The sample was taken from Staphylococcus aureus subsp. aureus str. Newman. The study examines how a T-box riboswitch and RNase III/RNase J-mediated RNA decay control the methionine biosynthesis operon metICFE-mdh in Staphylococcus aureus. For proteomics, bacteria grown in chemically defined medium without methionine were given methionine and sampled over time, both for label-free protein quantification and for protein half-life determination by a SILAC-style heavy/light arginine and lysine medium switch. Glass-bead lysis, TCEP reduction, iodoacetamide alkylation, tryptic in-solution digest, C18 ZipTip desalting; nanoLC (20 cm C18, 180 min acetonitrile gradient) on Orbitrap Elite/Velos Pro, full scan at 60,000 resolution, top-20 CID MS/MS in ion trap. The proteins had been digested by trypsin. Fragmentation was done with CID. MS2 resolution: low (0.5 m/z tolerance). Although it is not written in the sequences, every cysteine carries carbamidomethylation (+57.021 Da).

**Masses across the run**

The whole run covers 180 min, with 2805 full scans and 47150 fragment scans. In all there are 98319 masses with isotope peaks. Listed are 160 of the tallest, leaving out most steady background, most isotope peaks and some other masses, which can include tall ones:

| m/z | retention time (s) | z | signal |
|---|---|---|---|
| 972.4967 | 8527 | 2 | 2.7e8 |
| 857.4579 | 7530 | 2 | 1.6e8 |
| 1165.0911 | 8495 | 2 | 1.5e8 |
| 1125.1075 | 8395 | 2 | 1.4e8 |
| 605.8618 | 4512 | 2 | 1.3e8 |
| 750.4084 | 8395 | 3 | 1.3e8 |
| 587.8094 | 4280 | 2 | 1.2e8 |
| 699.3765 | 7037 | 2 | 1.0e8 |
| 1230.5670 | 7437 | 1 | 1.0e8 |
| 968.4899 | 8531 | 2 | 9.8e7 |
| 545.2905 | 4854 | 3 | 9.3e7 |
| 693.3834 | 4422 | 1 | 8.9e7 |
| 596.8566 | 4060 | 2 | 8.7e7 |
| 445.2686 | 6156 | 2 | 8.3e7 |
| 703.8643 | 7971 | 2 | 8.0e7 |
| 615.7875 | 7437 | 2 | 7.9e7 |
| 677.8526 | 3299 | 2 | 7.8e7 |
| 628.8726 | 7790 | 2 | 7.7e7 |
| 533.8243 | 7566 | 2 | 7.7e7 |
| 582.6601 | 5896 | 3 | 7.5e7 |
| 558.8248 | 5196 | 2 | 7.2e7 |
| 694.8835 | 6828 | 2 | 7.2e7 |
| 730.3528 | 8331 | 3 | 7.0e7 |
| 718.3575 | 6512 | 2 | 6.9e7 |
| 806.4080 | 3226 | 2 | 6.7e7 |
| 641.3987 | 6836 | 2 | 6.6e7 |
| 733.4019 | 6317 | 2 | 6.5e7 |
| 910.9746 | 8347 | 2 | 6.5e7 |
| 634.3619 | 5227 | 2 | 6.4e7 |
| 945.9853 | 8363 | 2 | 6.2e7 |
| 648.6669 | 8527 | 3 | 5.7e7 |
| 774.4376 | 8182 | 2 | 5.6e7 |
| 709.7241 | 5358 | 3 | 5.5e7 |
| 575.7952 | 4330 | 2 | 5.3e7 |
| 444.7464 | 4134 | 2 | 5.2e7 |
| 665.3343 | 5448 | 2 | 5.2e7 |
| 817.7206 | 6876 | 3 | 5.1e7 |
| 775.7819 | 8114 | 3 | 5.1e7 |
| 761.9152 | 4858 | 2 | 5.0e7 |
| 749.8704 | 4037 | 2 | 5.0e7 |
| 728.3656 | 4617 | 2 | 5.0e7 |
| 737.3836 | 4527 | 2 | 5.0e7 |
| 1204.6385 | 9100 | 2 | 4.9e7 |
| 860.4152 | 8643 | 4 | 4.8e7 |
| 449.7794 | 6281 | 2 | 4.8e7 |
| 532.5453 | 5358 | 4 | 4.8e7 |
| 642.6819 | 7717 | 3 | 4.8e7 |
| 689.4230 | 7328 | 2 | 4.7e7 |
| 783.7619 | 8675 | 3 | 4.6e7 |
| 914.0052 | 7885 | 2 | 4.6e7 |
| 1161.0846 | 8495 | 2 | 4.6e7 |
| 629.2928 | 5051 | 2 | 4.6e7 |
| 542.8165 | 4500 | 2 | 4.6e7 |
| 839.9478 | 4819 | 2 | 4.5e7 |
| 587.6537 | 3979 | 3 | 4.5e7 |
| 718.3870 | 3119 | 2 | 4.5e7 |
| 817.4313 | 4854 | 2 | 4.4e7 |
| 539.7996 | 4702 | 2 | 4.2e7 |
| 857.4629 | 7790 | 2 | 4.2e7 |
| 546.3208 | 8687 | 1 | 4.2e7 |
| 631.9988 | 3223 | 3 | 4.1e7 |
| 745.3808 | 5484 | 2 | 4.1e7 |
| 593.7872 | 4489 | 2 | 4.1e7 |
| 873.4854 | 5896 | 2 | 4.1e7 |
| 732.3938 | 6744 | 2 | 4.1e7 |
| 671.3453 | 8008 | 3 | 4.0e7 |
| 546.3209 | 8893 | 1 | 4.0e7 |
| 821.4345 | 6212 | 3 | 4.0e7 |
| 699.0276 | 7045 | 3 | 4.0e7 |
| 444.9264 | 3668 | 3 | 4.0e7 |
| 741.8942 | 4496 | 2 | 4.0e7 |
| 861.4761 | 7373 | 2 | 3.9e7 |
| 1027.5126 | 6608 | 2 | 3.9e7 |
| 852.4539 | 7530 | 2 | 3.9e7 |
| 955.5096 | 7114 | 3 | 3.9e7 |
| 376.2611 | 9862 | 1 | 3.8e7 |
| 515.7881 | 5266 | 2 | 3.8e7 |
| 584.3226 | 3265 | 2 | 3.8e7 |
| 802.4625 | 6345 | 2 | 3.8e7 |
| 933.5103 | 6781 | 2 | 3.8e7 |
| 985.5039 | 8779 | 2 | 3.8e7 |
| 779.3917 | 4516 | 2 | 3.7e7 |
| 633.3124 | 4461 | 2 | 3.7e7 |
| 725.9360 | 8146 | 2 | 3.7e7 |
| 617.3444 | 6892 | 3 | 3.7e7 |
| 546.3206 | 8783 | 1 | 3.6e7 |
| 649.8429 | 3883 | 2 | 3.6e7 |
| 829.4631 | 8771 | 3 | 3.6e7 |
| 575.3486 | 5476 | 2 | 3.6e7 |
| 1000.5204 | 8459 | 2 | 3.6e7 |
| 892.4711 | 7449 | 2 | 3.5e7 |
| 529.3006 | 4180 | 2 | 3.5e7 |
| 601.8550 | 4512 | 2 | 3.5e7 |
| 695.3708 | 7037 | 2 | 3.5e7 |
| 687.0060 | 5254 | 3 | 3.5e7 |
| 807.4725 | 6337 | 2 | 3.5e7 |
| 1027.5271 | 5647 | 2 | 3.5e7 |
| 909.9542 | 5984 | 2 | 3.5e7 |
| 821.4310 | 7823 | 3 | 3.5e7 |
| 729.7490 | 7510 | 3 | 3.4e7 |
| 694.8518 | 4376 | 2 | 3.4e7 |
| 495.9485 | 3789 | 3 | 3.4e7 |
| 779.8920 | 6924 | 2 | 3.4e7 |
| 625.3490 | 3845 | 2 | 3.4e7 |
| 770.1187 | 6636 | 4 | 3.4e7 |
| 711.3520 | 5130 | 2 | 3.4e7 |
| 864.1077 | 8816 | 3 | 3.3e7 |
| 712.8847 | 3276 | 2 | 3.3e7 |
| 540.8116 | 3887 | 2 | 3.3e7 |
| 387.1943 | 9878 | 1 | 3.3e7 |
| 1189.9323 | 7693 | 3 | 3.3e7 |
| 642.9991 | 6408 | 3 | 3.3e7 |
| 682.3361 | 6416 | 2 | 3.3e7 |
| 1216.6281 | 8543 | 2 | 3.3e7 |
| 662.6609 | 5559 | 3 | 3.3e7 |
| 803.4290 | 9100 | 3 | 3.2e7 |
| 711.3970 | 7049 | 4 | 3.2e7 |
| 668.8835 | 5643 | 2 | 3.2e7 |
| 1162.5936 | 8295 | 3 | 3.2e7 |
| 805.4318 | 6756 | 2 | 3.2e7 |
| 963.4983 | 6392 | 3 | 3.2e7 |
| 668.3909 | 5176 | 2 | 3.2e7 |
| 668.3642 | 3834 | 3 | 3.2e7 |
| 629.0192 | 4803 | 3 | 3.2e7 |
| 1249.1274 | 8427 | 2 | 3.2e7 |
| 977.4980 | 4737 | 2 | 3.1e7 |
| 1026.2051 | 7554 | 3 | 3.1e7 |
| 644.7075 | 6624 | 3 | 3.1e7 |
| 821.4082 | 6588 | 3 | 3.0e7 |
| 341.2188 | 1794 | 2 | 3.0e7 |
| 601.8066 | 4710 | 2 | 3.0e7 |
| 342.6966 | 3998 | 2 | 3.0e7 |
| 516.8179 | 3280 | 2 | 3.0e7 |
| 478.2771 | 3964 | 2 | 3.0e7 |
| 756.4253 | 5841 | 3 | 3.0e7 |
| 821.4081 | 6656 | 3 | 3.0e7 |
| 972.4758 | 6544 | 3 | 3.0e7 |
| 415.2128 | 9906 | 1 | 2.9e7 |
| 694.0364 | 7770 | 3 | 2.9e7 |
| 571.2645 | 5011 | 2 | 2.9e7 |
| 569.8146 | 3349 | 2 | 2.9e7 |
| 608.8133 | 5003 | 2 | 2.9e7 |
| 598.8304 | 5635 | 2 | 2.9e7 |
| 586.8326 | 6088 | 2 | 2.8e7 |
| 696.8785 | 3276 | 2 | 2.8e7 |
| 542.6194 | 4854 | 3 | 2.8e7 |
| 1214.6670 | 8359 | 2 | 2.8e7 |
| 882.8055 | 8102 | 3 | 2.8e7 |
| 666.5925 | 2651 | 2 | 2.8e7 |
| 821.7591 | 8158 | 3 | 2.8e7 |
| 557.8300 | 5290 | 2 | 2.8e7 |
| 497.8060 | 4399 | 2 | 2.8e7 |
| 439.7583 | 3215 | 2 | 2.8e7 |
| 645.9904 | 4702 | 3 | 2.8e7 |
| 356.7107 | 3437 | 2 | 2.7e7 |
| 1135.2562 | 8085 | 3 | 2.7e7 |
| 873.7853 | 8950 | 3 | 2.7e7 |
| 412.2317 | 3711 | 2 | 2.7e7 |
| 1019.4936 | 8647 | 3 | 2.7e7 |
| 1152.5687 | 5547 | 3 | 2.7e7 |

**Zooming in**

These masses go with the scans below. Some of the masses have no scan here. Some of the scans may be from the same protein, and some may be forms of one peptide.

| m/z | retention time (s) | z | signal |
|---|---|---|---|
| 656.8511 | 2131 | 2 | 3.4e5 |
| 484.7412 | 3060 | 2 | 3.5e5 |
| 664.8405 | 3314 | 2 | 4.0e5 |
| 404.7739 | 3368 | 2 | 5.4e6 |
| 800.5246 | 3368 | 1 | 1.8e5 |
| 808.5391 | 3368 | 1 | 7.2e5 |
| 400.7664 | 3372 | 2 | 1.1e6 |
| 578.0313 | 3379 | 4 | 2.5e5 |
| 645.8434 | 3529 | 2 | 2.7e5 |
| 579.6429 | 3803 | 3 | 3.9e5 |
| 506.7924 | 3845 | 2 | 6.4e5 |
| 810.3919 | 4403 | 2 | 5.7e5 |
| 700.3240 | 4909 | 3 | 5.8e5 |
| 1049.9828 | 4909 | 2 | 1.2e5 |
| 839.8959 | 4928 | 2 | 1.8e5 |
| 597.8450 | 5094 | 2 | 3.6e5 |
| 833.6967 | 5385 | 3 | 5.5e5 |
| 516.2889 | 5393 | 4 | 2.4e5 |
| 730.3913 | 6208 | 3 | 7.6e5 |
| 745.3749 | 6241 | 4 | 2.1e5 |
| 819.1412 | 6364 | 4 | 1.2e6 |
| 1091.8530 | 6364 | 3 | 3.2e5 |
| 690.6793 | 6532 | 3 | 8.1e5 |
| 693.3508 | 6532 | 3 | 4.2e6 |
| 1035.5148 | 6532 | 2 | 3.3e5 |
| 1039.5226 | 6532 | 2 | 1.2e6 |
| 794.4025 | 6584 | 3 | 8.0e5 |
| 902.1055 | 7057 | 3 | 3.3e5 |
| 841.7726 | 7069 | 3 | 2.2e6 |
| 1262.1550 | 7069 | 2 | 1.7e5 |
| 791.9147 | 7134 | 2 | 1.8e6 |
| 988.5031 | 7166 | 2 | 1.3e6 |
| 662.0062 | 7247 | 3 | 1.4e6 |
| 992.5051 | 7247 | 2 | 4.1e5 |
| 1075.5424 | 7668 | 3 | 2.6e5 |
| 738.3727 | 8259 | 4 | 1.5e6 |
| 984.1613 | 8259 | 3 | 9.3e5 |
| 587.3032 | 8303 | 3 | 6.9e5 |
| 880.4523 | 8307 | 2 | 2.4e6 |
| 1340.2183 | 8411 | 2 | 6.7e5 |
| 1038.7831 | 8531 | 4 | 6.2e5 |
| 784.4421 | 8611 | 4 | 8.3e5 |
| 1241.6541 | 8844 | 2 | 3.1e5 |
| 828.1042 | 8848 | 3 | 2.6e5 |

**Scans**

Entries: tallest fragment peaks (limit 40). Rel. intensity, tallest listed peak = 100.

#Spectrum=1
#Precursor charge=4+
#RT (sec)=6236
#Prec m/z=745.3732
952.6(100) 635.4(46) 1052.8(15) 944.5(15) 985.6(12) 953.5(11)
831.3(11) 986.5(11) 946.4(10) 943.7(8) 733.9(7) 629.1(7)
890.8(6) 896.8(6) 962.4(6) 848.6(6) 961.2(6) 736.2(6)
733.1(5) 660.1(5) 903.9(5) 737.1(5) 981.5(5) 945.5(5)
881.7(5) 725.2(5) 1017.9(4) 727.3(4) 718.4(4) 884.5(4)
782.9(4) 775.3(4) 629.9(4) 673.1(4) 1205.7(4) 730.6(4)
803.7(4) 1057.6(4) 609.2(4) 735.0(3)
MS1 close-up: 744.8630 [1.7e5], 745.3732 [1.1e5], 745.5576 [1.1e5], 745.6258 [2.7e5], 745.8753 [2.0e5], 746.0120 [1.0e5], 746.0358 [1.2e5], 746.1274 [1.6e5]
What each peak is: 635.4 [y16^3], 848.6 [y7], 943.7 [y16-H2O^2], 944.5 [b10-H2O], 946.4 [y25^3], 952.6 [y16^2], 962.4 [b10], 985.6 [y8], 1052.8 [y18^2]
Peptide: AAGADVQYVSIPSNGVWYDHIGIDK(+8)ER(+10)
Confidence in the match: 90%

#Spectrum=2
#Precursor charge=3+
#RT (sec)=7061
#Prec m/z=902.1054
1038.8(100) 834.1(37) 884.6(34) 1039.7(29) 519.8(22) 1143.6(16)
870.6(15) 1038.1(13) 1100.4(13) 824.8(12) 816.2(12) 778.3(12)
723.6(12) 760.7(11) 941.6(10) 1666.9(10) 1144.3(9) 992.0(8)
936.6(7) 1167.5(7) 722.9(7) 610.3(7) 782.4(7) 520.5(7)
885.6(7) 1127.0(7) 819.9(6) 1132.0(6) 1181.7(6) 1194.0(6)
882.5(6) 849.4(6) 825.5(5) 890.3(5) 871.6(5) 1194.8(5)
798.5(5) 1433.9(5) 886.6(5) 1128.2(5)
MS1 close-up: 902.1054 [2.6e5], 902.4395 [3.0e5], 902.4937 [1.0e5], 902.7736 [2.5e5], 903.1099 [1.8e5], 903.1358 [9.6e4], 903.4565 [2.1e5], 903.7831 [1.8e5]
What each peak is: 519.8 [y9^2], 723.6 [y6], 834.1 [b15^2], 870.6 [y7], 871.6 [y7 M+1], 882.5 [b16^2], 941.6 [y8], 1038.8 [y9], 1039.7 [y9 M+1], 1100.4 [y19^2], 1143.6 [y20^2], 1666.9 [b15]
Peptide: EGMTSDTYTK(+8)VDDSQPAFINDILK(+8)
Confidence in the match: 90%

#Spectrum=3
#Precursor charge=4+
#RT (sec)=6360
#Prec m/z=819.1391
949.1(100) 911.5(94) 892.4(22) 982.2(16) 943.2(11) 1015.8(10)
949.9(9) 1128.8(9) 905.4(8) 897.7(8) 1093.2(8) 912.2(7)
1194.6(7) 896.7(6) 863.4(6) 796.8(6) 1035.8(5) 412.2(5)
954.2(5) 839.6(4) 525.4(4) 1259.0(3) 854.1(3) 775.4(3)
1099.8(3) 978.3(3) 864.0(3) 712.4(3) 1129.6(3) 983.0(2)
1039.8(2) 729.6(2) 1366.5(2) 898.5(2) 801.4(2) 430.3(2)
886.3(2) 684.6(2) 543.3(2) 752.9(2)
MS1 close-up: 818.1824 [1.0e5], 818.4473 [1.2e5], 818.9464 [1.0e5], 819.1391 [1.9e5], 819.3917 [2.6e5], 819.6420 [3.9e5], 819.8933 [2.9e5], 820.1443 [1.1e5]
What each peak is: 412.2 [b5-H2O], 430.3 [b5], 525.4 [b6-H2O], 543.3 [b6], 775.4 [b16-H2O^2], 839.6 [y23^3], 854.1 [y16^2], 892.4 [y25^3], 897.7 [y17^2], 905.4 [y26-H2O^3 or y26-NH3^3], 911.5 [y26^3], 943.2 [y27-H2O^3 or y27-NH3^3], 949.1 [y27^3], 954.2 [y18^2], 978.3 [b19^2], 982.2 [y28^3], 1015.8 [y29^3 or b30-H2O^3], 1035.8 [y19^2], 1093.2 [y20^2], 1128.8 [y21^2]
Peptide: TGATVIGSAEMADYLSSYHGVENVHGMNIGGK(+8)
Confidence in the match: 99%

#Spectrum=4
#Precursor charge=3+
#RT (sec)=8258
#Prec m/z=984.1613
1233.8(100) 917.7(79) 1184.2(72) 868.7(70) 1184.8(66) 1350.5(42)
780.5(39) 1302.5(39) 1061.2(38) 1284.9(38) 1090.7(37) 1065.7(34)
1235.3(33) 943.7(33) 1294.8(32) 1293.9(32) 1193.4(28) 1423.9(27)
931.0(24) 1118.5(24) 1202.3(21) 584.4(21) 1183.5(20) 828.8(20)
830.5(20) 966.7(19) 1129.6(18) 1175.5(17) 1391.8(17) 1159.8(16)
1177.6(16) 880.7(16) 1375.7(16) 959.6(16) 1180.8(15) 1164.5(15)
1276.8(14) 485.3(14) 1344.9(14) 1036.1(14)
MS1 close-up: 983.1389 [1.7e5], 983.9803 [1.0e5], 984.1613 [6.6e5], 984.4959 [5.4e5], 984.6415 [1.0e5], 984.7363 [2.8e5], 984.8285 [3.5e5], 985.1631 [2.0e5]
What each peak is: 485.3 [b4], 584.4 [b5], 780.5 [y13^2], 828.8 [b14^2 or y14-H2O^2], 830.5 [b7], 868.7 [y22^3], 880.7 [y7], 917.7 [y23^3], 931.0 [y16^2], 943.7 [b16^2], 959.6 [b8-H2O], 1036.1 [b18^2], 1061.2 [y18^2], 1065.7 [y9], 1090.7 [b9], 1118.5 [y19^2], 1177.6 [b10], 1180.8 [y10], 1184.2 [y20^2], 1233.8 [y21^2], 1235.3 [b21-H2O^2], 1276.8 [b11], 1284.9 [b22-H2O^2], 1293.9 [b22^2], 1294.8 [y11], 1302.5 [y22^2], 1350.5 [b23^2], 1375.7 [y23^2], 1391.8 [b12], 1423.9 [y12]
Peptide: SIFHVMDFISVDK(+8)ENDANWETVLPK(+8)
Confidence in the match: 99%

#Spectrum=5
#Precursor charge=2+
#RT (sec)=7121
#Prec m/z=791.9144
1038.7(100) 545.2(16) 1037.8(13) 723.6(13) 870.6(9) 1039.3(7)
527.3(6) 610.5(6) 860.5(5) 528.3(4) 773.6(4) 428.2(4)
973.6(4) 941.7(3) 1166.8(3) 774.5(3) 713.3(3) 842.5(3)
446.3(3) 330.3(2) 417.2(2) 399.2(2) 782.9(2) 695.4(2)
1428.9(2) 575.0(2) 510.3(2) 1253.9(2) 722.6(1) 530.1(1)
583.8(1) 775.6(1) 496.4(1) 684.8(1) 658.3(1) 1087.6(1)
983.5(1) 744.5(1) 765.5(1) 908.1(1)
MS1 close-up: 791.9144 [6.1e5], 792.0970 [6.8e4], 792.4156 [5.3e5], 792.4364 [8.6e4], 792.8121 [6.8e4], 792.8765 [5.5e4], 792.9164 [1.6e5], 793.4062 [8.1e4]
Compared with scan 2, the neutral mass is about 1121.48 Da lighter. Recurring here: that scan's y6, y7, y8 and y9. Shifted by that mass: scan 2's b15 to 545.2 (b5 here).
What each peak is: 330.3 [b3], 417.2 [b4], 496.4 [y4], 527.3 [b5-H2O], 545.2 [b5], 610.5 [y5], 695.4 [b7-H2O], 713.3 [b7], 723.6 [y6], 842.5 [b8-H2O], 860.5 [b8], 870.6 [y7], 941.7 [y8], 973.6 [b9], 1038.7 [y9], 1087.6 [b10], 1166.8 [y10]
Peptide: VDDSQPAFINDILK(+8)
Confidence in the match: 99%

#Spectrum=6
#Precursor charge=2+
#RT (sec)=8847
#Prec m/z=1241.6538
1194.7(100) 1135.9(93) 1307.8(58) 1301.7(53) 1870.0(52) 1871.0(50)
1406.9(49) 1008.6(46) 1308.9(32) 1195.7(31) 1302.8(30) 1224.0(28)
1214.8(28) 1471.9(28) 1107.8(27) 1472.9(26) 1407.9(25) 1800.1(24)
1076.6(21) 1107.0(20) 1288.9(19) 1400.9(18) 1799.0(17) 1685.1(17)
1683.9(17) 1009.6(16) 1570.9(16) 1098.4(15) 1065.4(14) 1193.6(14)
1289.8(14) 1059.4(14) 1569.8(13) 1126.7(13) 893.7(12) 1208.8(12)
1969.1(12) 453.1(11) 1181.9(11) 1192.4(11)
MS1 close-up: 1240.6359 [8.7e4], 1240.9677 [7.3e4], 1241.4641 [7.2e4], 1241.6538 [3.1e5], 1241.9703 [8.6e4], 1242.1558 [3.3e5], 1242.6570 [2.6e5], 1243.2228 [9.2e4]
What each peak is: 893.7 [y7], 1008.6 [y8], 1009.6 [y8 M+1], 1076.6 [b10], 1107.0 [y19^2], 1107.8 [y9], 1126.7 [y20-H2O^2], 1135.9 [y20^2], 1192.4 [y21^2], 1194.7 [y10], 1195.7 [y10 M+1], 1288.9 [b12], 1307.8 [y11], 1308.9 [y11 M+1], 1406.9 [y12], 1407.9 [y12 M+1], 1569.8 [y13], 1570.9 [y13 M+1], 1683.9 [y14], 1685.1 [y14 M+1], 1799.0 [y15], 1800.1 [y15 M+1], 1870.0 [y16], 1871.0 [y16 M+1], 1969.1 [y17]
Peptide: VIGPFVADNYVLSVDTFETLFK(+8)
Confidence in the match: 99%

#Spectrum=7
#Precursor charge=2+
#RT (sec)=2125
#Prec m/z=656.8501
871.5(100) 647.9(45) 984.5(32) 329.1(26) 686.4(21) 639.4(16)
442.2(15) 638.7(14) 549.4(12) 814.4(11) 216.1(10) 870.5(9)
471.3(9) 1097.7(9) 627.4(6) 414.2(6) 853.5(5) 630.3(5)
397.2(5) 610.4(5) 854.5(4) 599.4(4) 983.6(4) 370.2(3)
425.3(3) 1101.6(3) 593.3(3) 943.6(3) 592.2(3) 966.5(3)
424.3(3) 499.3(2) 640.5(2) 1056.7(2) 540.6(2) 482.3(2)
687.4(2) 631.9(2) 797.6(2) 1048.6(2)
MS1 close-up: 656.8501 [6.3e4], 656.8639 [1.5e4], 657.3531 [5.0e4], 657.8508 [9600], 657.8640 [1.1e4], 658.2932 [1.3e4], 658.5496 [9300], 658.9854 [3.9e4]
What each peak is: 216.1 [b2], 329.1 [b3], 370.2 [y4], 414.2 [a4], 424.3 [b4-H2O], 425.3 [b4-NH3], 442.2 [b4], 471.3 [y5], 482.3 [b5-NH3], 499.3 [b5], 549.4 [y11^2], 610.4 [b6-NH3], 627.4 [b6], 647.9 [p-H2O^2], 686.4 [y7], 687.4 [y7 M+1], 814.4 [y8], 853.5 [y9-H2O], 871.5 [y9], 943.6 [b9], 966.5 [y10-H2O], 983.6 [b10-NH3], 984.5 [y10], 1097.7 [y11], 1101.6 [b11]
Peptide: TNLIGQSQTGTGK(+8)
Confidence in the match: 99%

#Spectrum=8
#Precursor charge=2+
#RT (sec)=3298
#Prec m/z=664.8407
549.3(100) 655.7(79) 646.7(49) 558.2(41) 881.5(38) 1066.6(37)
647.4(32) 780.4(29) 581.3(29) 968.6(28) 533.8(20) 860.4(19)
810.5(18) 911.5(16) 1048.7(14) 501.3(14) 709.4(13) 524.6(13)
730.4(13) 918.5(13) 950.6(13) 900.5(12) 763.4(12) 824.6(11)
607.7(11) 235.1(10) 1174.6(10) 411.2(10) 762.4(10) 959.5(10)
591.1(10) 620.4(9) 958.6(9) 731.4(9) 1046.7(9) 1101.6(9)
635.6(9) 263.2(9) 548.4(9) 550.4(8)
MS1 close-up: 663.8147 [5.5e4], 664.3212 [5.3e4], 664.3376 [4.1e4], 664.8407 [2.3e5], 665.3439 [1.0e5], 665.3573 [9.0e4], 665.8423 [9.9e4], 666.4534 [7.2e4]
What each peak is: 235.1 [a2], 263.2 [b2], 533.8 [y10^2], 549.3 [y5], 550.4 [y5 M+1], 655.7 [p-H2O^2], 762.4 [b7-H2O], 763.4 [b7-NH3], 780.4 [b7], 824.6 [y7], 860.4 [b8-NH3], 881.5 [y8], 1066.6 [y10], 1174.6 [b11]
Peptide: YVGQGFQPPAEK(+8)
Confidence in the match: 90%

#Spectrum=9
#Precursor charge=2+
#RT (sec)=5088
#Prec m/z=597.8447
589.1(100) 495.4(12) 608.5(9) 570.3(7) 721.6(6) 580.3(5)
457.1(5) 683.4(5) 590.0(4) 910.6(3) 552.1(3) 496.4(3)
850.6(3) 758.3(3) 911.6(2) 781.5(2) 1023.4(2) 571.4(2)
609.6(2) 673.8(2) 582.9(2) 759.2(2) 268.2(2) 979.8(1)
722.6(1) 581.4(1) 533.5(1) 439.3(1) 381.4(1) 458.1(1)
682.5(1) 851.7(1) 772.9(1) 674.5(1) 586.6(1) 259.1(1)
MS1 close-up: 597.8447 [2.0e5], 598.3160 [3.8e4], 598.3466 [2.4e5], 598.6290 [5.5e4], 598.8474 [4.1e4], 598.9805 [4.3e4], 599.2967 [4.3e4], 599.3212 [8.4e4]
What each peak is: 381.4 [y3], 457.1 [b4-NH3], 458.1 [b4-NH3 M+1], 495.4 [y4], 496.4 [y4 M+1], 570.3 [b5-NH3], 571.4 [b5-NH3 M+1], 589.1 [p-H2O^2], 608.5 [y5], 609.6 [y5 M+1], 683.4 [b6-NH3], 721.6 [y6], 722.6 [y6 M+1], 850.6 [y7], 851.7 [y7 M+1], 910.6 [b8-NH3], 911.6 [b8-NH3 M+1]
Peptide: QSEELINIIK(+8)
Confidence in the match: 99%

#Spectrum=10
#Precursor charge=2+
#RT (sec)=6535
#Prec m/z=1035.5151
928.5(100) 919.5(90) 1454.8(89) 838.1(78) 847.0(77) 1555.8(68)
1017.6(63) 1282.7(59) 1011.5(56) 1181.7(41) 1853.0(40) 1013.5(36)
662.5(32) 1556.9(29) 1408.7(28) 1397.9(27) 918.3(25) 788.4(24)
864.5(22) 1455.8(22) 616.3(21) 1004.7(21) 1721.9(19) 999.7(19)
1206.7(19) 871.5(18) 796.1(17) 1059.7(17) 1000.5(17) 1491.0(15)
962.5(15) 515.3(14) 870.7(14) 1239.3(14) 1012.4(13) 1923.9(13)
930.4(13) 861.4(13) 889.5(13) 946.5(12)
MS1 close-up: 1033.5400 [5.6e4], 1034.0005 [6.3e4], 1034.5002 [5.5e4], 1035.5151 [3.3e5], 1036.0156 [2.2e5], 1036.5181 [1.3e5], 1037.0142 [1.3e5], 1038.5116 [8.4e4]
What each peak is: 515.3 [b4], 616.3 [b5], 662.5 [y6], 788.4 [b7], 838.1 [y16-H2O^2], 847.0 [y16^2], 861.4 [a8], 864.5 [y8], 870.7 [b16^2], 871.5 [b8-H2O], 889.5 [b8], 919.5 [y17-H2O^2], 928.5 [y17^2 or b9-H2O], 946.5 [b9], 962.5 [b18^2], 1011.5 [y9], 1012.4 [y9 M+1], 1059.7 [b10], 1181.7 [y11], 1206.7 [b11], 1282.7 [y12], 1397.9 [y13], 1408.7 [b13], 1454.8 [y14], 1455.8 [y14 M+1], 1555.8 [y15], 1556.9 [y15 M+1], 1721.9 [b16-H2O], 1853.0 [b17], 1923.9 [b18]
Peptide: TIYHTGDTGLFSDMSLIAK
Confidence in the match: 99%

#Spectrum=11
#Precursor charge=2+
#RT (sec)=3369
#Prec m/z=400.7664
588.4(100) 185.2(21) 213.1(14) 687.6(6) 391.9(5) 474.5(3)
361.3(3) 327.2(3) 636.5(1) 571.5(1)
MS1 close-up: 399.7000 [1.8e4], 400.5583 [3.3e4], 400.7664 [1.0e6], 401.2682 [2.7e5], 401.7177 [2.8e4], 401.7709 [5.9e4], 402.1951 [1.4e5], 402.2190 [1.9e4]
What each peak is: 185.2 [a2], 213.1 [b2], 327.2 [b3], 361.3 [y3], 391.9 [p-H2O^2], 474.5 [y4], 588.4 [y5], 636.5 [b6-H2O], 687.6 [y6]
Peptide: LVNITIK
Confidence in the match: 99%

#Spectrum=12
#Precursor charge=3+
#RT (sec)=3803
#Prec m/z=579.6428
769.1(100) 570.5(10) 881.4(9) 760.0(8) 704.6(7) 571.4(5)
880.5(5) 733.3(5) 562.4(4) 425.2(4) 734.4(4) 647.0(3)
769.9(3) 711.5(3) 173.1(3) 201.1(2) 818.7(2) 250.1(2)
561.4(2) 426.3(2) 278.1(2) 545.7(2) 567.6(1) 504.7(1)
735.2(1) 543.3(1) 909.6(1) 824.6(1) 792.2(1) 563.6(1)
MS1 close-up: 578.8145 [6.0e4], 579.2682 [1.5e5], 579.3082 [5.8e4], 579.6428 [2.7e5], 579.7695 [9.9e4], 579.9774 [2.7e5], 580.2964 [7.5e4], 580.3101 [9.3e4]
What each peak is: 173.1 [a2], 201.1 [b2], 250.1 [y2-H2O], 647.0 [y11^2], 704.6 [y12^2], 711.5 [y6], 760.0 [y13-H2O^2], 769.1 [y13^2], 818.7 [y14^2], 824.6 [y7]
Peptide: TVEDNR(+10)TSLTDQVLK(+8)
Confidence in the match: 99%

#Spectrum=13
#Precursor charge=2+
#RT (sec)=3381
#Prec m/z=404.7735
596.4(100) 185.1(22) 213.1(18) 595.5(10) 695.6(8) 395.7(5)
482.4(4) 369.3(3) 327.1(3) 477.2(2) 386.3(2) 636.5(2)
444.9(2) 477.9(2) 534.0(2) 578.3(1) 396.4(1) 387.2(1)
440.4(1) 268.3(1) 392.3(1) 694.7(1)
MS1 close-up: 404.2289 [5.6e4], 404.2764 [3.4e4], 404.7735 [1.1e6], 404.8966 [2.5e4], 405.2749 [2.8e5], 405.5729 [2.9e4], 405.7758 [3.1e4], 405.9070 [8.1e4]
Compared with scan 11, the neutral mass is about 8.01 Da heavier. Recurring here: scan 11's b2 and b3. Shifted by that mass: that scan's y3 to 369.3, y4 to 482.4, y5 to 596.4, y6 to 695.6.
What each peak is: 185.1 [a2], 213.1 [b2], 268.3 [y2], 327.1 [b3], 369.3 [y3], 395.7 [p-H2O^2], 482.4 [y4], 596.4 [y5], 695.6 [y6]
Peptide: LVNITIK(+8)
Confidence in the match: 99%

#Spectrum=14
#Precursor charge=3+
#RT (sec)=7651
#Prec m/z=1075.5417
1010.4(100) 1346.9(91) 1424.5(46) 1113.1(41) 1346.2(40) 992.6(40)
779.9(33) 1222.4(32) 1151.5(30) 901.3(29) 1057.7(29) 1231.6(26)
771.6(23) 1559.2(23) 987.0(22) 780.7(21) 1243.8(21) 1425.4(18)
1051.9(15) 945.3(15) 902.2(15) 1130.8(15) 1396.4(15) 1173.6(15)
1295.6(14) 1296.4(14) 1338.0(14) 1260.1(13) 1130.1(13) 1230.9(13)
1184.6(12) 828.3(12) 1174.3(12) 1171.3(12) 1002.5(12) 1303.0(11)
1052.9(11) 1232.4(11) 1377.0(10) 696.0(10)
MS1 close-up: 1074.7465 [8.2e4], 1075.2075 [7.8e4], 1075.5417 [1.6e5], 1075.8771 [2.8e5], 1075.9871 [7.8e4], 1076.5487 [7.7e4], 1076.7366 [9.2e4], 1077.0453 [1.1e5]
What each peak is: 696.0 [y12^2 or y19-H2O^3], 779.9 [y14^2], 945.3 [y17^2], 1002.5 [y18^2], 1130.8 [y10], 1243.8 [y11], 1303.0 [y23^2]
Peptide: EGMTSDTYTK(+8)VDDSQPAFINDILK(+8)VEGVK(+8)
Confidence in the match: 90%

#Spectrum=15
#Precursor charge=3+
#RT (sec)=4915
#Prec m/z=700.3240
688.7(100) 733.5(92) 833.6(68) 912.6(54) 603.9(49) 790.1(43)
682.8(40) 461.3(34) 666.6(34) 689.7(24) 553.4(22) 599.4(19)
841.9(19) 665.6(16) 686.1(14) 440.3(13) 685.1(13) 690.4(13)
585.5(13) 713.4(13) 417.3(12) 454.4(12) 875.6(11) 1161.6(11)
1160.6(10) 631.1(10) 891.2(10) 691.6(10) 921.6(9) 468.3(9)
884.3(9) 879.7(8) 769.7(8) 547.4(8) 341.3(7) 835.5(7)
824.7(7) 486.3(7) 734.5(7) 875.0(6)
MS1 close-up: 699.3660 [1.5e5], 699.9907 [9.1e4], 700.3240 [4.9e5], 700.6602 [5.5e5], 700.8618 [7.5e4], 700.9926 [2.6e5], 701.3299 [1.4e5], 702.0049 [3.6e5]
What each peak is: 417.3 [b4-NH3], 461.3 [y7^2], 547.4 [y9^2], 599.4 [y4], 603.9 [y10^2], 713.4 [y5], 733.5 [y13^2], 790.1 [y14^2], 833.6 [y15^2], 875.0 [y16-H2O^2], 884.3 [y16^2], 912.6 [y17^2], 921.6 [y7], 1160.6 [b12-H2O]
Peptide: QFGTSISGDLGDAHNWNNR(+10)
Confidence in the match: 99%

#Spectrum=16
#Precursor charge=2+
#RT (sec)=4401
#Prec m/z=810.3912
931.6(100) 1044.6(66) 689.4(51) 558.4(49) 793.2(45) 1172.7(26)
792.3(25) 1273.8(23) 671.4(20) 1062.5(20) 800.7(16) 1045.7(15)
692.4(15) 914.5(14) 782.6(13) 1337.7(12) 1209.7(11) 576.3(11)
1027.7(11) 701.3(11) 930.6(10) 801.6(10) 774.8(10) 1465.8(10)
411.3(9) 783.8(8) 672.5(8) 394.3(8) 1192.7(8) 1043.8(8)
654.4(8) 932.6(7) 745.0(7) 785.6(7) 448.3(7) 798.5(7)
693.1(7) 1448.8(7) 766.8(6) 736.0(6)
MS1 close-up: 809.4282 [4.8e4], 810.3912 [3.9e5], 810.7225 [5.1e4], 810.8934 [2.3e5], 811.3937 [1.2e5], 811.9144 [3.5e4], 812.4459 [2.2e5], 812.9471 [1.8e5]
What each peak is: 394.3 [y3-NH3], 411.3 [y3], 448.3 [b4], 558.4 [y4], 576.3 [b5], 671.4 [b6-H2O or y5-H2O], 689.4 [y5 or b6], 701.3 [y11^2], 736.0 [y12-H2O^2], 745.0 [y12^2], 785.6 [b7-H2O], 914.5 [b8-NH3 or y7-NH3], 931.6 [y7], 932.6 [y7 M+1], 1027.7 [y8-NH3], 1044.6 [y8], 1045.7 [y8 M+1], 1062.5 [b9], 1172.7 [y9], 1192.7 [b10-NH3], 1209.7 [b10], 1273.8 [y10], 1337.7 [b11], 1448.8 [b12-NH3], 1465.8 [b12]
Peptide: MSQTQINQMFQQK(+8)
Confidence in the match: 99%

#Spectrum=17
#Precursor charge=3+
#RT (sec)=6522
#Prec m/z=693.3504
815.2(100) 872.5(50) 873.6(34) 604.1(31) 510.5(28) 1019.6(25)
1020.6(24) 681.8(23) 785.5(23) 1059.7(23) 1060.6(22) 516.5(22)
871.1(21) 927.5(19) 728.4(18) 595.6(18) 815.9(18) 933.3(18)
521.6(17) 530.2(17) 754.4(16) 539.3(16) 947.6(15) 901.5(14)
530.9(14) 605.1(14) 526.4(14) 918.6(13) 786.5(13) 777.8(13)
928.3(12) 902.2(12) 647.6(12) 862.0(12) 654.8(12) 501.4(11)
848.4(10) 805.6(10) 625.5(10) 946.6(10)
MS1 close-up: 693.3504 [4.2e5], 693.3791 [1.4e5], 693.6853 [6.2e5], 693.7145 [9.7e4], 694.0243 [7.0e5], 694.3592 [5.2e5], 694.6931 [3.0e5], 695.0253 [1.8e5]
Compared with scan 10, this peptide measures about 8.01 Da heavier. Recurring here: that scan's b9 and b10. Shifted by that mass: that scan's y8 to 872.5, y9 to 1019.6.
What each peak is: 510.5 [y9^2], 530.2 [b10^2], 539.3 [y5], 595.6 [y11^2], 604.1 [b11^2], 647.6 [b12^2], 785.5 [y7], 786.5 [y7 M+1], 872.5 [y8], 873.6 [y8 M+1], 946.6 [b9], 1019.6 [y9], 1059.7 [b10]
Peptide: TIYHTGDTGLFSDMSLIAK(+8)
Confidence in the match: 85%
Other possibilities: something unlisted [15%]

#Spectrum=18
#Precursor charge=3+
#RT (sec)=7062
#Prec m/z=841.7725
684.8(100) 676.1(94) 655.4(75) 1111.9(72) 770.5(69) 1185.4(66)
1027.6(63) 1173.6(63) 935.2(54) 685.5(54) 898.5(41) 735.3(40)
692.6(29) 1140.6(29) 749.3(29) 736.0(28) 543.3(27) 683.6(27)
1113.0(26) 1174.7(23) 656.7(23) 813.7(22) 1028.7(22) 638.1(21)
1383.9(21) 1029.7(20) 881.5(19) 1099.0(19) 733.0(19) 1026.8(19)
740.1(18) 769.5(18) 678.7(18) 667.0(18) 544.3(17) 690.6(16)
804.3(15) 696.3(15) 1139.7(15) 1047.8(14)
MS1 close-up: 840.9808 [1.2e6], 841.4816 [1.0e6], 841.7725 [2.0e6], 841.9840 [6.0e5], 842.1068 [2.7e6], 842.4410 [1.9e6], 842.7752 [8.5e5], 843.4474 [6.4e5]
What each peak is: 655.4 [y5], 667.0 [y11-H2O^2], 676.1 [y11^2], 683.6 [b12-H2O^2], 692.6 [b12^2], 740.1 [b13-H2O^2], 749.3 [b13^2 or y12^2], 770.5 [y6], 804.3 [y20^3 or b14-H2O^2], 813.7 [b14^2], 881.5 [y7-NH3], 898.5 [y7], 935.2 [b16^2], 1027.6 [y8], 1028.7 [y8 M+1], 1047.8 [b18^2], 1111.9 [b19^2], 1140.6 [y9], 1173.6 [b10], 1174.7 [b10 M+1], 1185.4 [b20^2], 1383.9 [b12]
Peptide: ISVPIHYDTFPLIEQDPQQFK(+8)
Confidence in the match: 99%

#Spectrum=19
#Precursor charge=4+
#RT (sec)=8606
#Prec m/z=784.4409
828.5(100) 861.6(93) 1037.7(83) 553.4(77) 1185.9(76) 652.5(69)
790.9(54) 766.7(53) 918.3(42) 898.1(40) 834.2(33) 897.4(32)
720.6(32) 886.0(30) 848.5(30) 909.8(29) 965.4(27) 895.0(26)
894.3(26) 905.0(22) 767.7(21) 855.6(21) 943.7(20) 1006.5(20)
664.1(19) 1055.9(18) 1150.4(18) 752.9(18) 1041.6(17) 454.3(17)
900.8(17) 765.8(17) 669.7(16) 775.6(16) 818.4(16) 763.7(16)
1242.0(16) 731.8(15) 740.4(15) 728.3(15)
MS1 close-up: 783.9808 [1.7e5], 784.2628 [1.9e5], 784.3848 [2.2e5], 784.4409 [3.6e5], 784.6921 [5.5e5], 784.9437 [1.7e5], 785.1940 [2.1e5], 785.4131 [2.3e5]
What each peak is: 454.3 [y4], 553.4 [y5], 652.5 [y6], 664.1 [y12^2], 720.6 [y13^2], 740.4 [b13^2], 752.9 [y20^3], 790.9 [y21^3 or b21^3], 828.5 [y15^2], 848.5 [b15^2], 861.6 [b23^3 or b8-H2O], 886.0 [y16^2], 905.0 [b16^2], 918.3 [b25^3], 1037.7 [b18^2], 1150.4 [b20^2], 1185.9 [b21^2], 1242.0 [b22^2]
Peptide: SHAFLLPLMQLIDSEIK(+8)EPQAIVVAPTR(+10)
Confidence in the match: 99%

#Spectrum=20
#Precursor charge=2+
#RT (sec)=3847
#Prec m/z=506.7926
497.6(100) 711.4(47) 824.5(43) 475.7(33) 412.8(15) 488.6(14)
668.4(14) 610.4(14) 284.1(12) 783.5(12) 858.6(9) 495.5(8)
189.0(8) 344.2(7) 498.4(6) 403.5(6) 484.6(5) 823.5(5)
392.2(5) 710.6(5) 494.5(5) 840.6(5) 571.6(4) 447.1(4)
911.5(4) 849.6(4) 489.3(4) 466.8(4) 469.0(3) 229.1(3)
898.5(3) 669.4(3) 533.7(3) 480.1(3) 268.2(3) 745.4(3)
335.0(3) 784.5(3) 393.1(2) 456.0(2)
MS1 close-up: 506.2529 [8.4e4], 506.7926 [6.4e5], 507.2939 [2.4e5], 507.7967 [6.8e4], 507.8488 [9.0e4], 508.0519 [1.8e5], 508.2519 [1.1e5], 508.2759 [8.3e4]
What each peak is: 189.0 [b2], 268.2 [y2], 284.1 [b3-H2O], 412.8 [y7^2], 495.5 [y4], 497.6 [p-H2O^2], 610.4 [y5], 711.4 [y6], 745.4 [b7], 824.5 [y7], 858.6 [b8], 911.5 [y8]
Peptide: TSLTDQVLK(+8)
Confidence in the match: 99%

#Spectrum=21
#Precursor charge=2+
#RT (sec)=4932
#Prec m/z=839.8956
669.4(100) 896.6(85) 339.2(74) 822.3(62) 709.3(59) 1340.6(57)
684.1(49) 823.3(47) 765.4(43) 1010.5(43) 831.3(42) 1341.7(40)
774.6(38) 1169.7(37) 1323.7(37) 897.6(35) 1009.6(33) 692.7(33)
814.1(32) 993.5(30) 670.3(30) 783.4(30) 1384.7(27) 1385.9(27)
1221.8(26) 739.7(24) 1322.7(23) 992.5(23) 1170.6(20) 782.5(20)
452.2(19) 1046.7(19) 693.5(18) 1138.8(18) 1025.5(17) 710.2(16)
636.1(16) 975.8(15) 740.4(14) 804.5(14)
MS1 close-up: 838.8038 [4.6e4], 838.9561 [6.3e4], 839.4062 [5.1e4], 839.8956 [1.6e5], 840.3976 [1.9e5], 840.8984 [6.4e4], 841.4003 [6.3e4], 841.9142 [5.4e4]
What each peak is: 339.2 [y3], 452.2 [y4], 636.1 [y11^2], 669.4 [y6], 774.6 [y14^2], 782.5 [y7], 783.4 [b7], 831.3 [p-H2O^2], 896.6 [y8], 897.6 [y8 M+1], 992.5 [b9-H2O], 1009.6 [y9], 1010.5 [b9], 1169.7 [y10], 1170.6 [y10 M+1], 1322.7 [b12-H2O], 1323.7 [b12-NH3], 1340.6 [b12], 1341.7 [b12 M+1], 1384.7 [y13], 1385.9 [y13 M+1]
Peptide: MYGGTCINIGCIPSK(+8)
Confidence in the match: 99%

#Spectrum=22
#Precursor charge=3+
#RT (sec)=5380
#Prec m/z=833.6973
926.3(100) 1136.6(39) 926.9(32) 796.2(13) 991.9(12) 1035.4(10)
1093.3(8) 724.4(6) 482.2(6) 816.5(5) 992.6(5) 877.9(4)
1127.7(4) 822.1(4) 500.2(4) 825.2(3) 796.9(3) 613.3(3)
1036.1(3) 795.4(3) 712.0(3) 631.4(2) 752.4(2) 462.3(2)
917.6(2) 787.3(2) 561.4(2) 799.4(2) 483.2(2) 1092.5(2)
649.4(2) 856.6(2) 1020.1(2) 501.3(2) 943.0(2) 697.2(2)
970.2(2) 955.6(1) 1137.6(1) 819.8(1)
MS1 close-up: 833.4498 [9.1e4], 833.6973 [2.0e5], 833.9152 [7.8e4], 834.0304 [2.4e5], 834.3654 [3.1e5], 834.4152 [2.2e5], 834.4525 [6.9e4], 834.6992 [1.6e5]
What each peak is: 462.3 [y3], 500.2 [b5-H2O], 501.3 [b5-H2O M+1], 631.4 [b6-H2O], 724.4 [y5], 795.4 [b14^2], 796.2 [y12^2], 926.3 [y14^2], 991.9 [y15^2], 1035.4 [y16^2]
Peptide: EVSDSMPYPHGQCTWYVYNR(+10)
Confidence in the match: 90%

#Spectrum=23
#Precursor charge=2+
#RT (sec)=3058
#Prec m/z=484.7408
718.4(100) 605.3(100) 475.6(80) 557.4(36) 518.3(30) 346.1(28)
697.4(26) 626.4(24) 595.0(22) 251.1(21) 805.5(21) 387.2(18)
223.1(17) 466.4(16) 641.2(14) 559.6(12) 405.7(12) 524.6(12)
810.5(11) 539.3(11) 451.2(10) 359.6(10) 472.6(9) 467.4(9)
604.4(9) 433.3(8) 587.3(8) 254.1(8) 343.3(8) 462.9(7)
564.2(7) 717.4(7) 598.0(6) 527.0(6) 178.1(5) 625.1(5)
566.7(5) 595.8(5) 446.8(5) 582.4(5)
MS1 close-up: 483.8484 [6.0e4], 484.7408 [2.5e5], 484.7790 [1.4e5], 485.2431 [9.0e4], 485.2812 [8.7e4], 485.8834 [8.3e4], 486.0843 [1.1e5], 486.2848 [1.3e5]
What each peak is: 223.1 [a2], 251.1 [b2], 346.1 [b3-H2O], 359.6 [y6^2], 387.2 [y3], 433.3 [b4-H2O], 451.2 [b4], 475.6 [p-H2O^2], 518.3 [y4], 564.2 [b5-H2O], 582.4 [b5], 587.3 [y5-H2O], 605.3 [y5], 718.4 [y6], 805.5 [y7]
Peptide: YSISMTTR(+10)
Confidence in the match: 99%

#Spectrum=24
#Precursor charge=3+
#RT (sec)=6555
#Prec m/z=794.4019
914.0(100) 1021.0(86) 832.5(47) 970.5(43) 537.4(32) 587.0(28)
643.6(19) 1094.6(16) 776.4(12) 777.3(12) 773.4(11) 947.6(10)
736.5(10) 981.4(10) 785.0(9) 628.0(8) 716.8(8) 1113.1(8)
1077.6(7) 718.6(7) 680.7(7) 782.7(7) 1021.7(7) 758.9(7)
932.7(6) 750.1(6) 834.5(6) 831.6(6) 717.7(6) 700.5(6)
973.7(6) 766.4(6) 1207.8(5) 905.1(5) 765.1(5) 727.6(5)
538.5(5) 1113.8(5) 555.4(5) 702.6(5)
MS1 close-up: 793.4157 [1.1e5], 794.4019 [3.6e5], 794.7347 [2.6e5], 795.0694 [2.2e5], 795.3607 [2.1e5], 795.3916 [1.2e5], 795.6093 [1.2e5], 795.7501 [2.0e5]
What each peak is: 537.4 [b6-H2O], 538.5 [b6-H2O M+1], 555.4 [b6], 736.5 [y19-H2O^3], 832.5 [y14^2], 914.0 [y15^2], 970.5 [y16^2], 1021.0 [y17^2], 1077.6 [y18^2], 1113.1 [y19^2]
Peptide: GVAITLYSPDEEHNISLIEDR(+10)
Confidence in the match: 90%

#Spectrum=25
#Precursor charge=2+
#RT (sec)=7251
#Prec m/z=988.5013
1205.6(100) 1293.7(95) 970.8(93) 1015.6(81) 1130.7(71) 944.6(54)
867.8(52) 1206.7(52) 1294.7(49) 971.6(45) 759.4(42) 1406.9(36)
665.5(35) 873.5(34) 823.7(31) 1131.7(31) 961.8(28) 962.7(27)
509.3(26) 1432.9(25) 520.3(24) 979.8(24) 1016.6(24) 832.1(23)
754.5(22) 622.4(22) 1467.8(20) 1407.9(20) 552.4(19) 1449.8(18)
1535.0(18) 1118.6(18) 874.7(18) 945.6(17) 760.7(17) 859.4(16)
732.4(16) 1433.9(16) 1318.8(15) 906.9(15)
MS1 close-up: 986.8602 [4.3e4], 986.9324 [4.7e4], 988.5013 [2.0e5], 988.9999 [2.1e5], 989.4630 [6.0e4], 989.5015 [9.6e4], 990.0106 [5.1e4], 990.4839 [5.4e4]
What each peak is: 509.3 [y4], 552.4 [b5-H2O], 622.4 [y5], 665.5 [b6-H2O], 759.4 [y6], 832.1 [y14^2], 867.8 [y15^2], 873.5 [y7], 874.7 [y7 M+1], 944.6 [y8], 945.6 [y8 M+1], 979.8 [p-H2O^2], 1015.6 [y9], 1016.6 [y9 M+1], 1130.7 [y10], 1131.7 [y10 M+1], 1293.7 [y11], 1294.7 [y11 M+1], 1406.9 [y12], 1407.9 [y12 M+1], 1449.8 [b13-H2O], 1467.8 [b13], 1535.0 [y13]
Peptide: ELAQQLYDAANHLSQFK
Confidence in the match: 99%

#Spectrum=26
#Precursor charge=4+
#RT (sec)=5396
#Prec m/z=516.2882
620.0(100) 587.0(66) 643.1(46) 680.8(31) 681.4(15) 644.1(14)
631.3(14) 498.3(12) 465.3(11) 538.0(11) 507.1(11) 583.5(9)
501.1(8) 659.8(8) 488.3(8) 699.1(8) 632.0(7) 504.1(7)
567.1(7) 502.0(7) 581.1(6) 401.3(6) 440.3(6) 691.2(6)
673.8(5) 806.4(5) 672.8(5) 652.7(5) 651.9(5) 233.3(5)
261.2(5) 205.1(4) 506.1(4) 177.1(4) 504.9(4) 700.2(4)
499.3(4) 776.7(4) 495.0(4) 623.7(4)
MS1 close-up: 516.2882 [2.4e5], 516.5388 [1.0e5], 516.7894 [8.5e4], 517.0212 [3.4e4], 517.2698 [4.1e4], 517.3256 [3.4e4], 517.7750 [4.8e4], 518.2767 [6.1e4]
What each peak is: nothing assigned
Peptide: unidentified

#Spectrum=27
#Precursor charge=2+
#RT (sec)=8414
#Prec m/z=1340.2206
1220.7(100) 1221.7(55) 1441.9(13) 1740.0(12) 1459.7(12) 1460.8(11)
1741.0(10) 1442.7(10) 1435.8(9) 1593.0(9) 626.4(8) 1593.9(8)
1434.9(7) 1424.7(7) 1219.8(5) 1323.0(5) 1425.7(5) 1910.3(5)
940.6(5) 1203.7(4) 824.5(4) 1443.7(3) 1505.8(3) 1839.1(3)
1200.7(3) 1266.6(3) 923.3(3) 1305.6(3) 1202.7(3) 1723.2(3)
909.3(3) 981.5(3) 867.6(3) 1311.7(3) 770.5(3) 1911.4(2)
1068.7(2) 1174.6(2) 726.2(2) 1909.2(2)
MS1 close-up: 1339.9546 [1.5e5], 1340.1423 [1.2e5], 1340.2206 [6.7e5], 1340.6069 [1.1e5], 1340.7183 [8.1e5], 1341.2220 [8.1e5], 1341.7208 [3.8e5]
What each peak is: 626.4 [y5], 770.5 [b7], 824.5 [b8-NH3], 867.6 [y7], 923.3 [b9-NH3], 940.6 [b9], 1174.6 [b11], 1202.7 [y10-H2O], 1203.7 [y10-NH3], 1220.7 [y10], 1221.7 [y10 M+1], 1434.9 [y12], 1441.9 [b14-H2O], 1459.7 [b14], 1460.8 [b14 M+1], 1505.8 [y13], 1593.0 [y14], 1593.9 [y14 M+1], 1740.0 [y15], 1741.0 [y15 M+1], 1839.1 [y16]
Peptide: LEDNANIAVFSATIPQQLQPFLNK(+8)
Confidence in the match: 90%

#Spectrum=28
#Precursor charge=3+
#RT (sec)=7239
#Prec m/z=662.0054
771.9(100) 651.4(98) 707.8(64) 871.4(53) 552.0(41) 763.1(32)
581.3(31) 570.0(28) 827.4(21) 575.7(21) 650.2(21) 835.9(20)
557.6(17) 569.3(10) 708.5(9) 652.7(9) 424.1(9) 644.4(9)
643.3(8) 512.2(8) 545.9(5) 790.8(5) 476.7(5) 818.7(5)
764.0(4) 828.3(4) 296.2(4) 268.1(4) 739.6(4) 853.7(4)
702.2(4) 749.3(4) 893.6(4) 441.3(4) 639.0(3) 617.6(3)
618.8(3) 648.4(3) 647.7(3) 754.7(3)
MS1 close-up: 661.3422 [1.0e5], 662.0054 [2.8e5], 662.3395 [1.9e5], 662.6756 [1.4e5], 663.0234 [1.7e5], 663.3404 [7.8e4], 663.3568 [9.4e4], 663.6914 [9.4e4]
What each peak is: 296.2 [b3-H2O], 424.1 [b4-H2O], 441.3 [y7^2], 476.7 [y8^2], 512.2 [y9^2], 557.6 [y14^3], 570.0 [y10^2], 581.3 [y15^3], 651.4 [y11^2], 707.8 [y12^2], 763.1 [y13-H2O^2], 771.9 [y13^2], 827.4 [y14-NH3^2 or y14-H2O^2], 835.9 [y14^2], 871.4 [y15^2]
Peptide: ELAQQLYDAANHLSQFK(+8)
Confidence in the match: 99%

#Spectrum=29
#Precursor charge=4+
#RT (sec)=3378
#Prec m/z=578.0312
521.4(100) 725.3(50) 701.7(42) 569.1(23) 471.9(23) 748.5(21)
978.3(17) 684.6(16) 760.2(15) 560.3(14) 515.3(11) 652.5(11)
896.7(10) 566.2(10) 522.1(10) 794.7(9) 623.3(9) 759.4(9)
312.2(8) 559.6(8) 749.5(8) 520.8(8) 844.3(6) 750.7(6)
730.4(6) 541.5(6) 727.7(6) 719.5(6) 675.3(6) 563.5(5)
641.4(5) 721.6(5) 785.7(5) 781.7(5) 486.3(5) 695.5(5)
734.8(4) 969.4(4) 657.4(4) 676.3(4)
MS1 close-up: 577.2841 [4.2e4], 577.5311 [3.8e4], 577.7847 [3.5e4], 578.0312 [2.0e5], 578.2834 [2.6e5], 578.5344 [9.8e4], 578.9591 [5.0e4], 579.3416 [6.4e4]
What each peak is: 312.2 [y5^2], 471.9 [y8^2], 486.3 [y4], 521.4 [y13^3], 559.6 [y14^3], 563.5 [b9^2], 623.3 [y5], 641.4 [y11^2], 652.5 [y16^3], 675.3 [b11-H2O^2], 684.6 [b11^2], 701.7 [y17^3], 725.3 [y18^3], 730.4 [b6-H2O], 748.5 [b6], 749.5 [b6 M+1], 781.7 [y13^2], 794.7 [b13^2], 896.7 [y15^2], 978.3 [y16^2]
Peptide: K(+8)AFYDDNR(+10)PIEYGVHSK(+8)DE
Confidence in the match: 99%

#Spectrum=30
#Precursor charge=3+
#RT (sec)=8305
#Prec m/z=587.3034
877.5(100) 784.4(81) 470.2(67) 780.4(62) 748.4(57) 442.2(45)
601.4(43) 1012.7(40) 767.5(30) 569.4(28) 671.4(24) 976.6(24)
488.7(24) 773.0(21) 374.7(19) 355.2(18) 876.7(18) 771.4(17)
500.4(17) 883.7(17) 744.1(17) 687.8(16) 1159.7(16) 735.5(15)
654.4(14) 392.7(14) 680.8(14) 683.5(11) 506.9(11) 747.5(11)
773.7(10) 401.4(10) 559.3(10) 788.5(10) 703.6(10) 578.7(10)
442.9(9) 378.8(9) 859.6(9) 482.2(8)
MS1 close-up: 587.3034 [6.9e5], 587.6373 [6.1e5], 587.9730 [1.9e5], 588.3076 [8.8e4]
What each peak is: 355.2 [y3], 392.7 [b8^2], 401.4 [b4], 442.2 [b9^2], 470.2 [y4], 500.4 [b5], 506.9 [b10^2], 601.4 [y5], 654.4 [b7-NH3], 671.4 [b7], 680.8 [y12^2], 703.6 [b13^2], 748.4 [y6], 771.4 [y14-H2O^2], 780.4 [y14^2], 784.4 [b8], 788.5 [b15^2], 859.6 [y7-H2O], 877.5 [y7], 883.7 [b9], 976.6 [y8], 1012.7 [b10], 1159.7 [b11]
Peptide: TVAEVGNIVEFMDGLR(+10)
Confidence in the match: 99%

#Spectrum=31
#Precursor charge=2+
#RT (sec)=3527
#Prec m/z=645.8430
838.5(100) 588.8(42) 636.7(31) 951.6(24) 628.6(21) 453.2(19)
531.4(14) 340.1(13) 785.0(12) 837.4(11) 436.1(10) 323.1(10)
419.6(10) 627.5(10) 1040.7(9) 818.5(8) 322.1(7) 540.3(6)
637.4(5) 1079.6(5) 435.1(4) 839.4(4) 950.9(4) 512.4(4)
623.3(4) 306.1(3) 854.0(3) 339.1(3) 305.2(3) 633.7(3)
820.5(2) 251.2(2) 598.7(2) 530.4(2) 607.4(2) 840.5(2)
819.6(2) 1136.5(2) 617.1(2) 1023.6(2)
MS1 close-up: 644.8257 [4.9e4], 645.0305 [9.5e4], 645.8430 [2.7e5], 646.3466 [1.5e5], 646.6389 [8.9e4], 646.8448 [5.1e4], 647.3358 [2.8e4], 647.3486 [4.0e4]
What each peak is: 251.2 [y2-NH3], 322.1 [b3-H2O], 323.1 [b3-NH3], 340.1 [b3], 419.6 [y7^2], 435.1 [b4-H2O], 436.1 [b4-NH3], 453.2 [b4], 531.4 [y9-H2O^2], 540.3 [y9^2], 588.8 [y10^2], 636.7 [p-H2O^2], 820.5 [y7-H2O], 838.5 [y7], 839.4 [y7 M+1], 951.6 [y8], 1023.6 [b9], 1079.6 [y9], 1136.5 [b10]
Peptide: NPQLPTQDELK(+8)
Confidence in the match: 99%

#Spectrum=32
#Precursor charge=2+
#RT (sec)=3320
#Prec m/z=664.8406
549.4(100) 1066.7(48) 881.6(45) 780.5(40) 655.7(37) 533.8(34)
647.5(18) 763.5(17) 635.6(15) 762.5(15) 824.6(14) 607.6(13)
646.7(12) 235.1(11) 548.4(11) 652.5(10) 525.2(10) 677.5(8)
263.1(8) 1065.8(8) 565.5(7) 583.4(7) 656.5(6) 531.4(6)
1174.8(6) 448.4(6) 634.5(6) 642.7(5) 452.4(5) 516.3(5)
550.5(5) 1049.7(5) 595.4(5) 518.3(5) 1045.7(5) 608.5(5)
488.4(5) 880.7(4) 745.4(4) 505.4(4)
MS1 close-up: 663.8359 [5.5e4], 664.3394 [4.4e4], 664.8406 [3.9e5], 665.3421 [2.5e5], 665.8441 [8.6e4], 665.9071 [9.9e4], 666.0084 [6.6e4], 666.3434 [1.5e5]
The same precursor as scan 8 and at about the same time. The peaks in common include scan 8's b2, b7, b11, y5, y7, y8, y10 and y10^2.
What each peak is: 235.1 [a2], 263.1 [b2], 448.4 [b4], 452.4 [y4], 488.4 [b5-NH3], 525.2 [y10-H2O^2], 531.4 [y5-H2O], 533.8 [y10^2], 549.4 [y5], 550.5 [y5 M+1], 583.4 [y11^2], 634.5 [b6-H2O], 652.5 [b6], 655.7 [p-H2O^2], 677.5 [y6], 762.5 [b7-H2O], 763.5 [b7-NH3], 780.5 [b7], 824.6 [y7], 881.6 [y8], 1045.7 [b10], 1049.7 [y10-NH3], 1066.7 [y10], 1174.8 [b11]
Peptide: YVGQGFQPPAEK(+8)
Confidence in the match: 99%

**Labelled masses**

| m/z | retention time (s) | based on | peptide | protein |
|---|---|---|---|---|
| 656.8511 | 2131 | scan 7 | TNLIGQSQTGTGK(+8) | cshB |
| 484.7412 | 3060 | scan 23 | YSISMTTR(+10) | gmk |
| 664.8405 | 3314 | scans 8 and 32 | YVGQGFQPPAEK(+8) | Uncharacterized protein (A0A0H3KCU1) |
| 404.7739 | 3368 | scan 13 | LVNITIK(+8) | Uncharacterized protein (W8U6A7) |
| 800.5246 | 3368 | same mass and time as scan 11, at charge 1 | LVNITIK | Uncharacterized protein (W8U6A7) |
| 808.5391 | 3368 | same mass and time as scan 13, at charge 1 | LVNITIK(+8) | Uncharacterized protein (W8U6A7) |
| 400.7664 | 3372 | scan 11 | LVNITIK | Uncharacterized protein (W8U6A7) |
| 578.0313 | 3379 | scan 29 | K(+8)AFYDDNR(+10)PIEYGVHSK(+8)DE | Uncharacterized protein (A0A0H3KCU1) |
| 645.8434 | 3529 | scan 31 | NPQLPTQDELK(+8) | N-acetylmuramoyl-L-alanine amidase domain protein (A0A0H3KJ61) |
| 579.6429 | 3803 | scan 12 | TVEDNR(+10)TSLTDQVLK(+8) | dltD |
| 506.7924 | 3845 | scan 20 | TSLTDQVLK(+8) | dltD |
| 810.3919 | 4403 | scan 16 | MSQTQINQMFQQK(+8) | dltD |
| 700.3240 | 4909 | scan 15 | QFGTSISGDLGDAHNWNNR(+10) | N-acetylmuramoyl-L-alanine amidase domain protein (A0A0H3KJ61) |
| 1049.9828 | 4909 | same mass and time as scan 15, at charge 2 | QFGTSISGDLGDAHNWNNR(+10) | N-acetylmuramoyl-L-alanine amidase domain protein (A0A0H3KJ61) |
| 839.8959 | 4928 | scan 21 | MYGGTCINIGCIPSK(+8) | Pyridine nucleotide-disulfide oxidoreductase (A0A0H3KB76) |
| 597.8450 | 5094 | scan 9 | QSEELINIIK(+8) | Pyridine nucleotide-disulfide oxidoreductase (A0A0H3KB76) |
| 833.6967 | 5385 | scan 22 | EVSDSMPYPHGQCTWYVYNR(+10) | N-acetylmuramoyl-L-alanine amidase domain protein (A0A0H3KJ61) |
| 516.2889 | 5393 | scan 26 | unknown | - |
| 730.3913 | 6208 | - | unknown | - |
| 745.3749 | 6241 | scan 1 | AAGADVQYVSIPSNGVWYDHIGIDK(+8)ER(+10) | dltD |
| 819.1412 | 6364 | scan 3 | TGATVIGSAEMADYLSSYHGVENVHGMNIGGK(+8) | NWMN_1601 |
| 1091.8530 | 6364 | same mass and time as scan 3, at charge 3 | TGATVIGSAEMADYLSSYHGVENVHGMNIGGK(+8) | NWMN_1601 |
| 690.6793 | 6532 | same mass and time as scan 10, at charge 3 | TIYHTGDTGLFSDMSLIAK | NWMN_1601 |
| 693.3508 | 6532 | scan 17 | TIYHTGDTGLFSDMSLIAK(+8) | NWMN_1601 |
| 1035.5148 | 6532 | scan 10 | TIYHTGDTGLFSDMSLIAK | NWMN_1601 |
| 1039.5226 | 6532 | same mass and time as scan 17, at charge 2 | TIYHTGDTGLFSDMSLIAK(+8) | NWMN_1601 |
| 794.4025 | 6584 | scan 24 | GVAITLYSPDEEHNISLIEDR(+10) | cshB |
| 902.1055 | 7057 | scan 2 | EGMTSDTYTK(+8)VDDSQPAFINDILK(+8) | Uncharacterized protein (A0A0H3KCR3) |
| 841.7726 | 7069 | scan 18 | ISVPIHYDTFPLIEQDPQQFK(+8) | NWMN_1601 |
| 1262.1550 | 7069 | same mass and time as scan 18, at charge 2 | ISVPIHYDTFPLIEQDPQQFK(+8) | NWMN_1601 |
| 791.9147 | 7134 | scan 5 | VDDSQPAFINDILK(+8) | Uncharacterized protein (A0A0H3KCR3) |
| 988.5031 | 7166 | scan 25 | ELAQQLYDAANHLSQFK | cshB |
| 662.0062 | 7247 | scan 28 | ELAQQLYDAANHLSQFK(+8) | cshB |
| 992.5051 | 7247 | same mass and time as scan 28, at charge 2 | ELAQQLYDAANHLSQFK(+8) | cshB |
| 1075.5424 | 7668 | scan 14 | EGMTSDTYTK(+8)VDDSQPAFINDILK(+8)VEGVK(+8) | Uncharacterized protein (A0A0H3KCR3) |
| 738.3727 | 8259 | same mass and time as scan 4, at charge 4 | SIFHVMDFISVDK(+8)ENDANWETVLPK(+8) | Uncharacterized protein (A0A0H3KCR3) |
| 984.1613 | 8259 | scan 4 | SIFHVMDFISVDK(+8)ENDANWETVLPK(+8) | Uncharacterized protein (A0A0H3KCR3) |
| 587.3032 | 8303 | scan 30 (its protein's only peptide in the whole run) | TVAEVGNIVEFMDGLR(+10) | Uncharacterized protein (A0A0H3K791) (rests on one peptide) |
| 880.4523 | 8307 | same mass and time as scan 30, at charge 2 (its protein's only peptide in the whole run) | TVAEVGNIVEFMDGLR(+10) | Uncharacterized protein (A0A0H3K791) (rests on one peptide) |
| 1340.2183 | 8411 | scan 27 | LEDNANIAVFSATIPQQLQPFLNK(+8) | cshB |
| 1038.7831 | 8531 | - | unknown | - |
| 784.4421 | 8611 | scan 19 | SHAFLLPLMQLIDSEIK(+8)EPQAIVVAPTR(+10) | cshB |
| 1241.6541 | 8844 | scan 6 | VIGPFVADNYVLSVDTFETLFK(+8) | GCN5-related N-acetyltransferase (A0A0H3K9Y0) |
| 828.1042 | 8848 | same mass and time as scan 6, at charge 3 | VIGPFVADNYVLSVDTFETLFK(+8) | GCN5-related N-acetyltransferase (A0A0H3K9Y0) |

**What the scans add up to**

- Scans 1, 12, 16 and 20: 4 peptides of Protein DltD (dltD, A0A0H3K6Z5). These scans cover residues 35-49, 145-157 and 298-324 of its 391 residues.
- Scans 2, 4, 5 and 14: 4 peptides of Uncharacterized protein (NWMN_1341, A0A0H3KCR3). These scans cover residues 24-77 of its 83 residues.
- Scans 3, 10, 17 and 18: 3 peptides of UPF0173 metal-dependent hydrolase NWMN_1601 (NWMN_1601, A6QHP1). These scans cover residues 64-95, 138-156 and 190-210 of its 229 residues.
- Scans 7, 19, 24, 25, 27 and 28: 5 peptides of DEAD-box ATP-dependent RNA helicase CshB (cshB, A0A0H3KGR0). These scans cover residues 42-99, 175-198 and 341-361 of its 448 residues.
- Scans 8, 29 and 32: 2 peptides of Uncharacterized protein (NWMN_1398, A0A0H3KCU1). These scans cover residues 45-56 and 291-309 of its 309 residues.
- Scans 9 and 21: 2 peptides of Pyridine nucleotide-disulfide oxidoreductase (NWMN_0557, A0A0H3KB76). These scans cover residues 38-52 and 399-408 of its 440 residues.
- Scans 15, 22 and 31: 3 peptides of N-acetylmuramoyl-L-alanine amidase domain protein (NWMN_2543, A0A0H3KJ61). These scans cover residues 263-273, 501-520 and 523-541 of its 619 residues.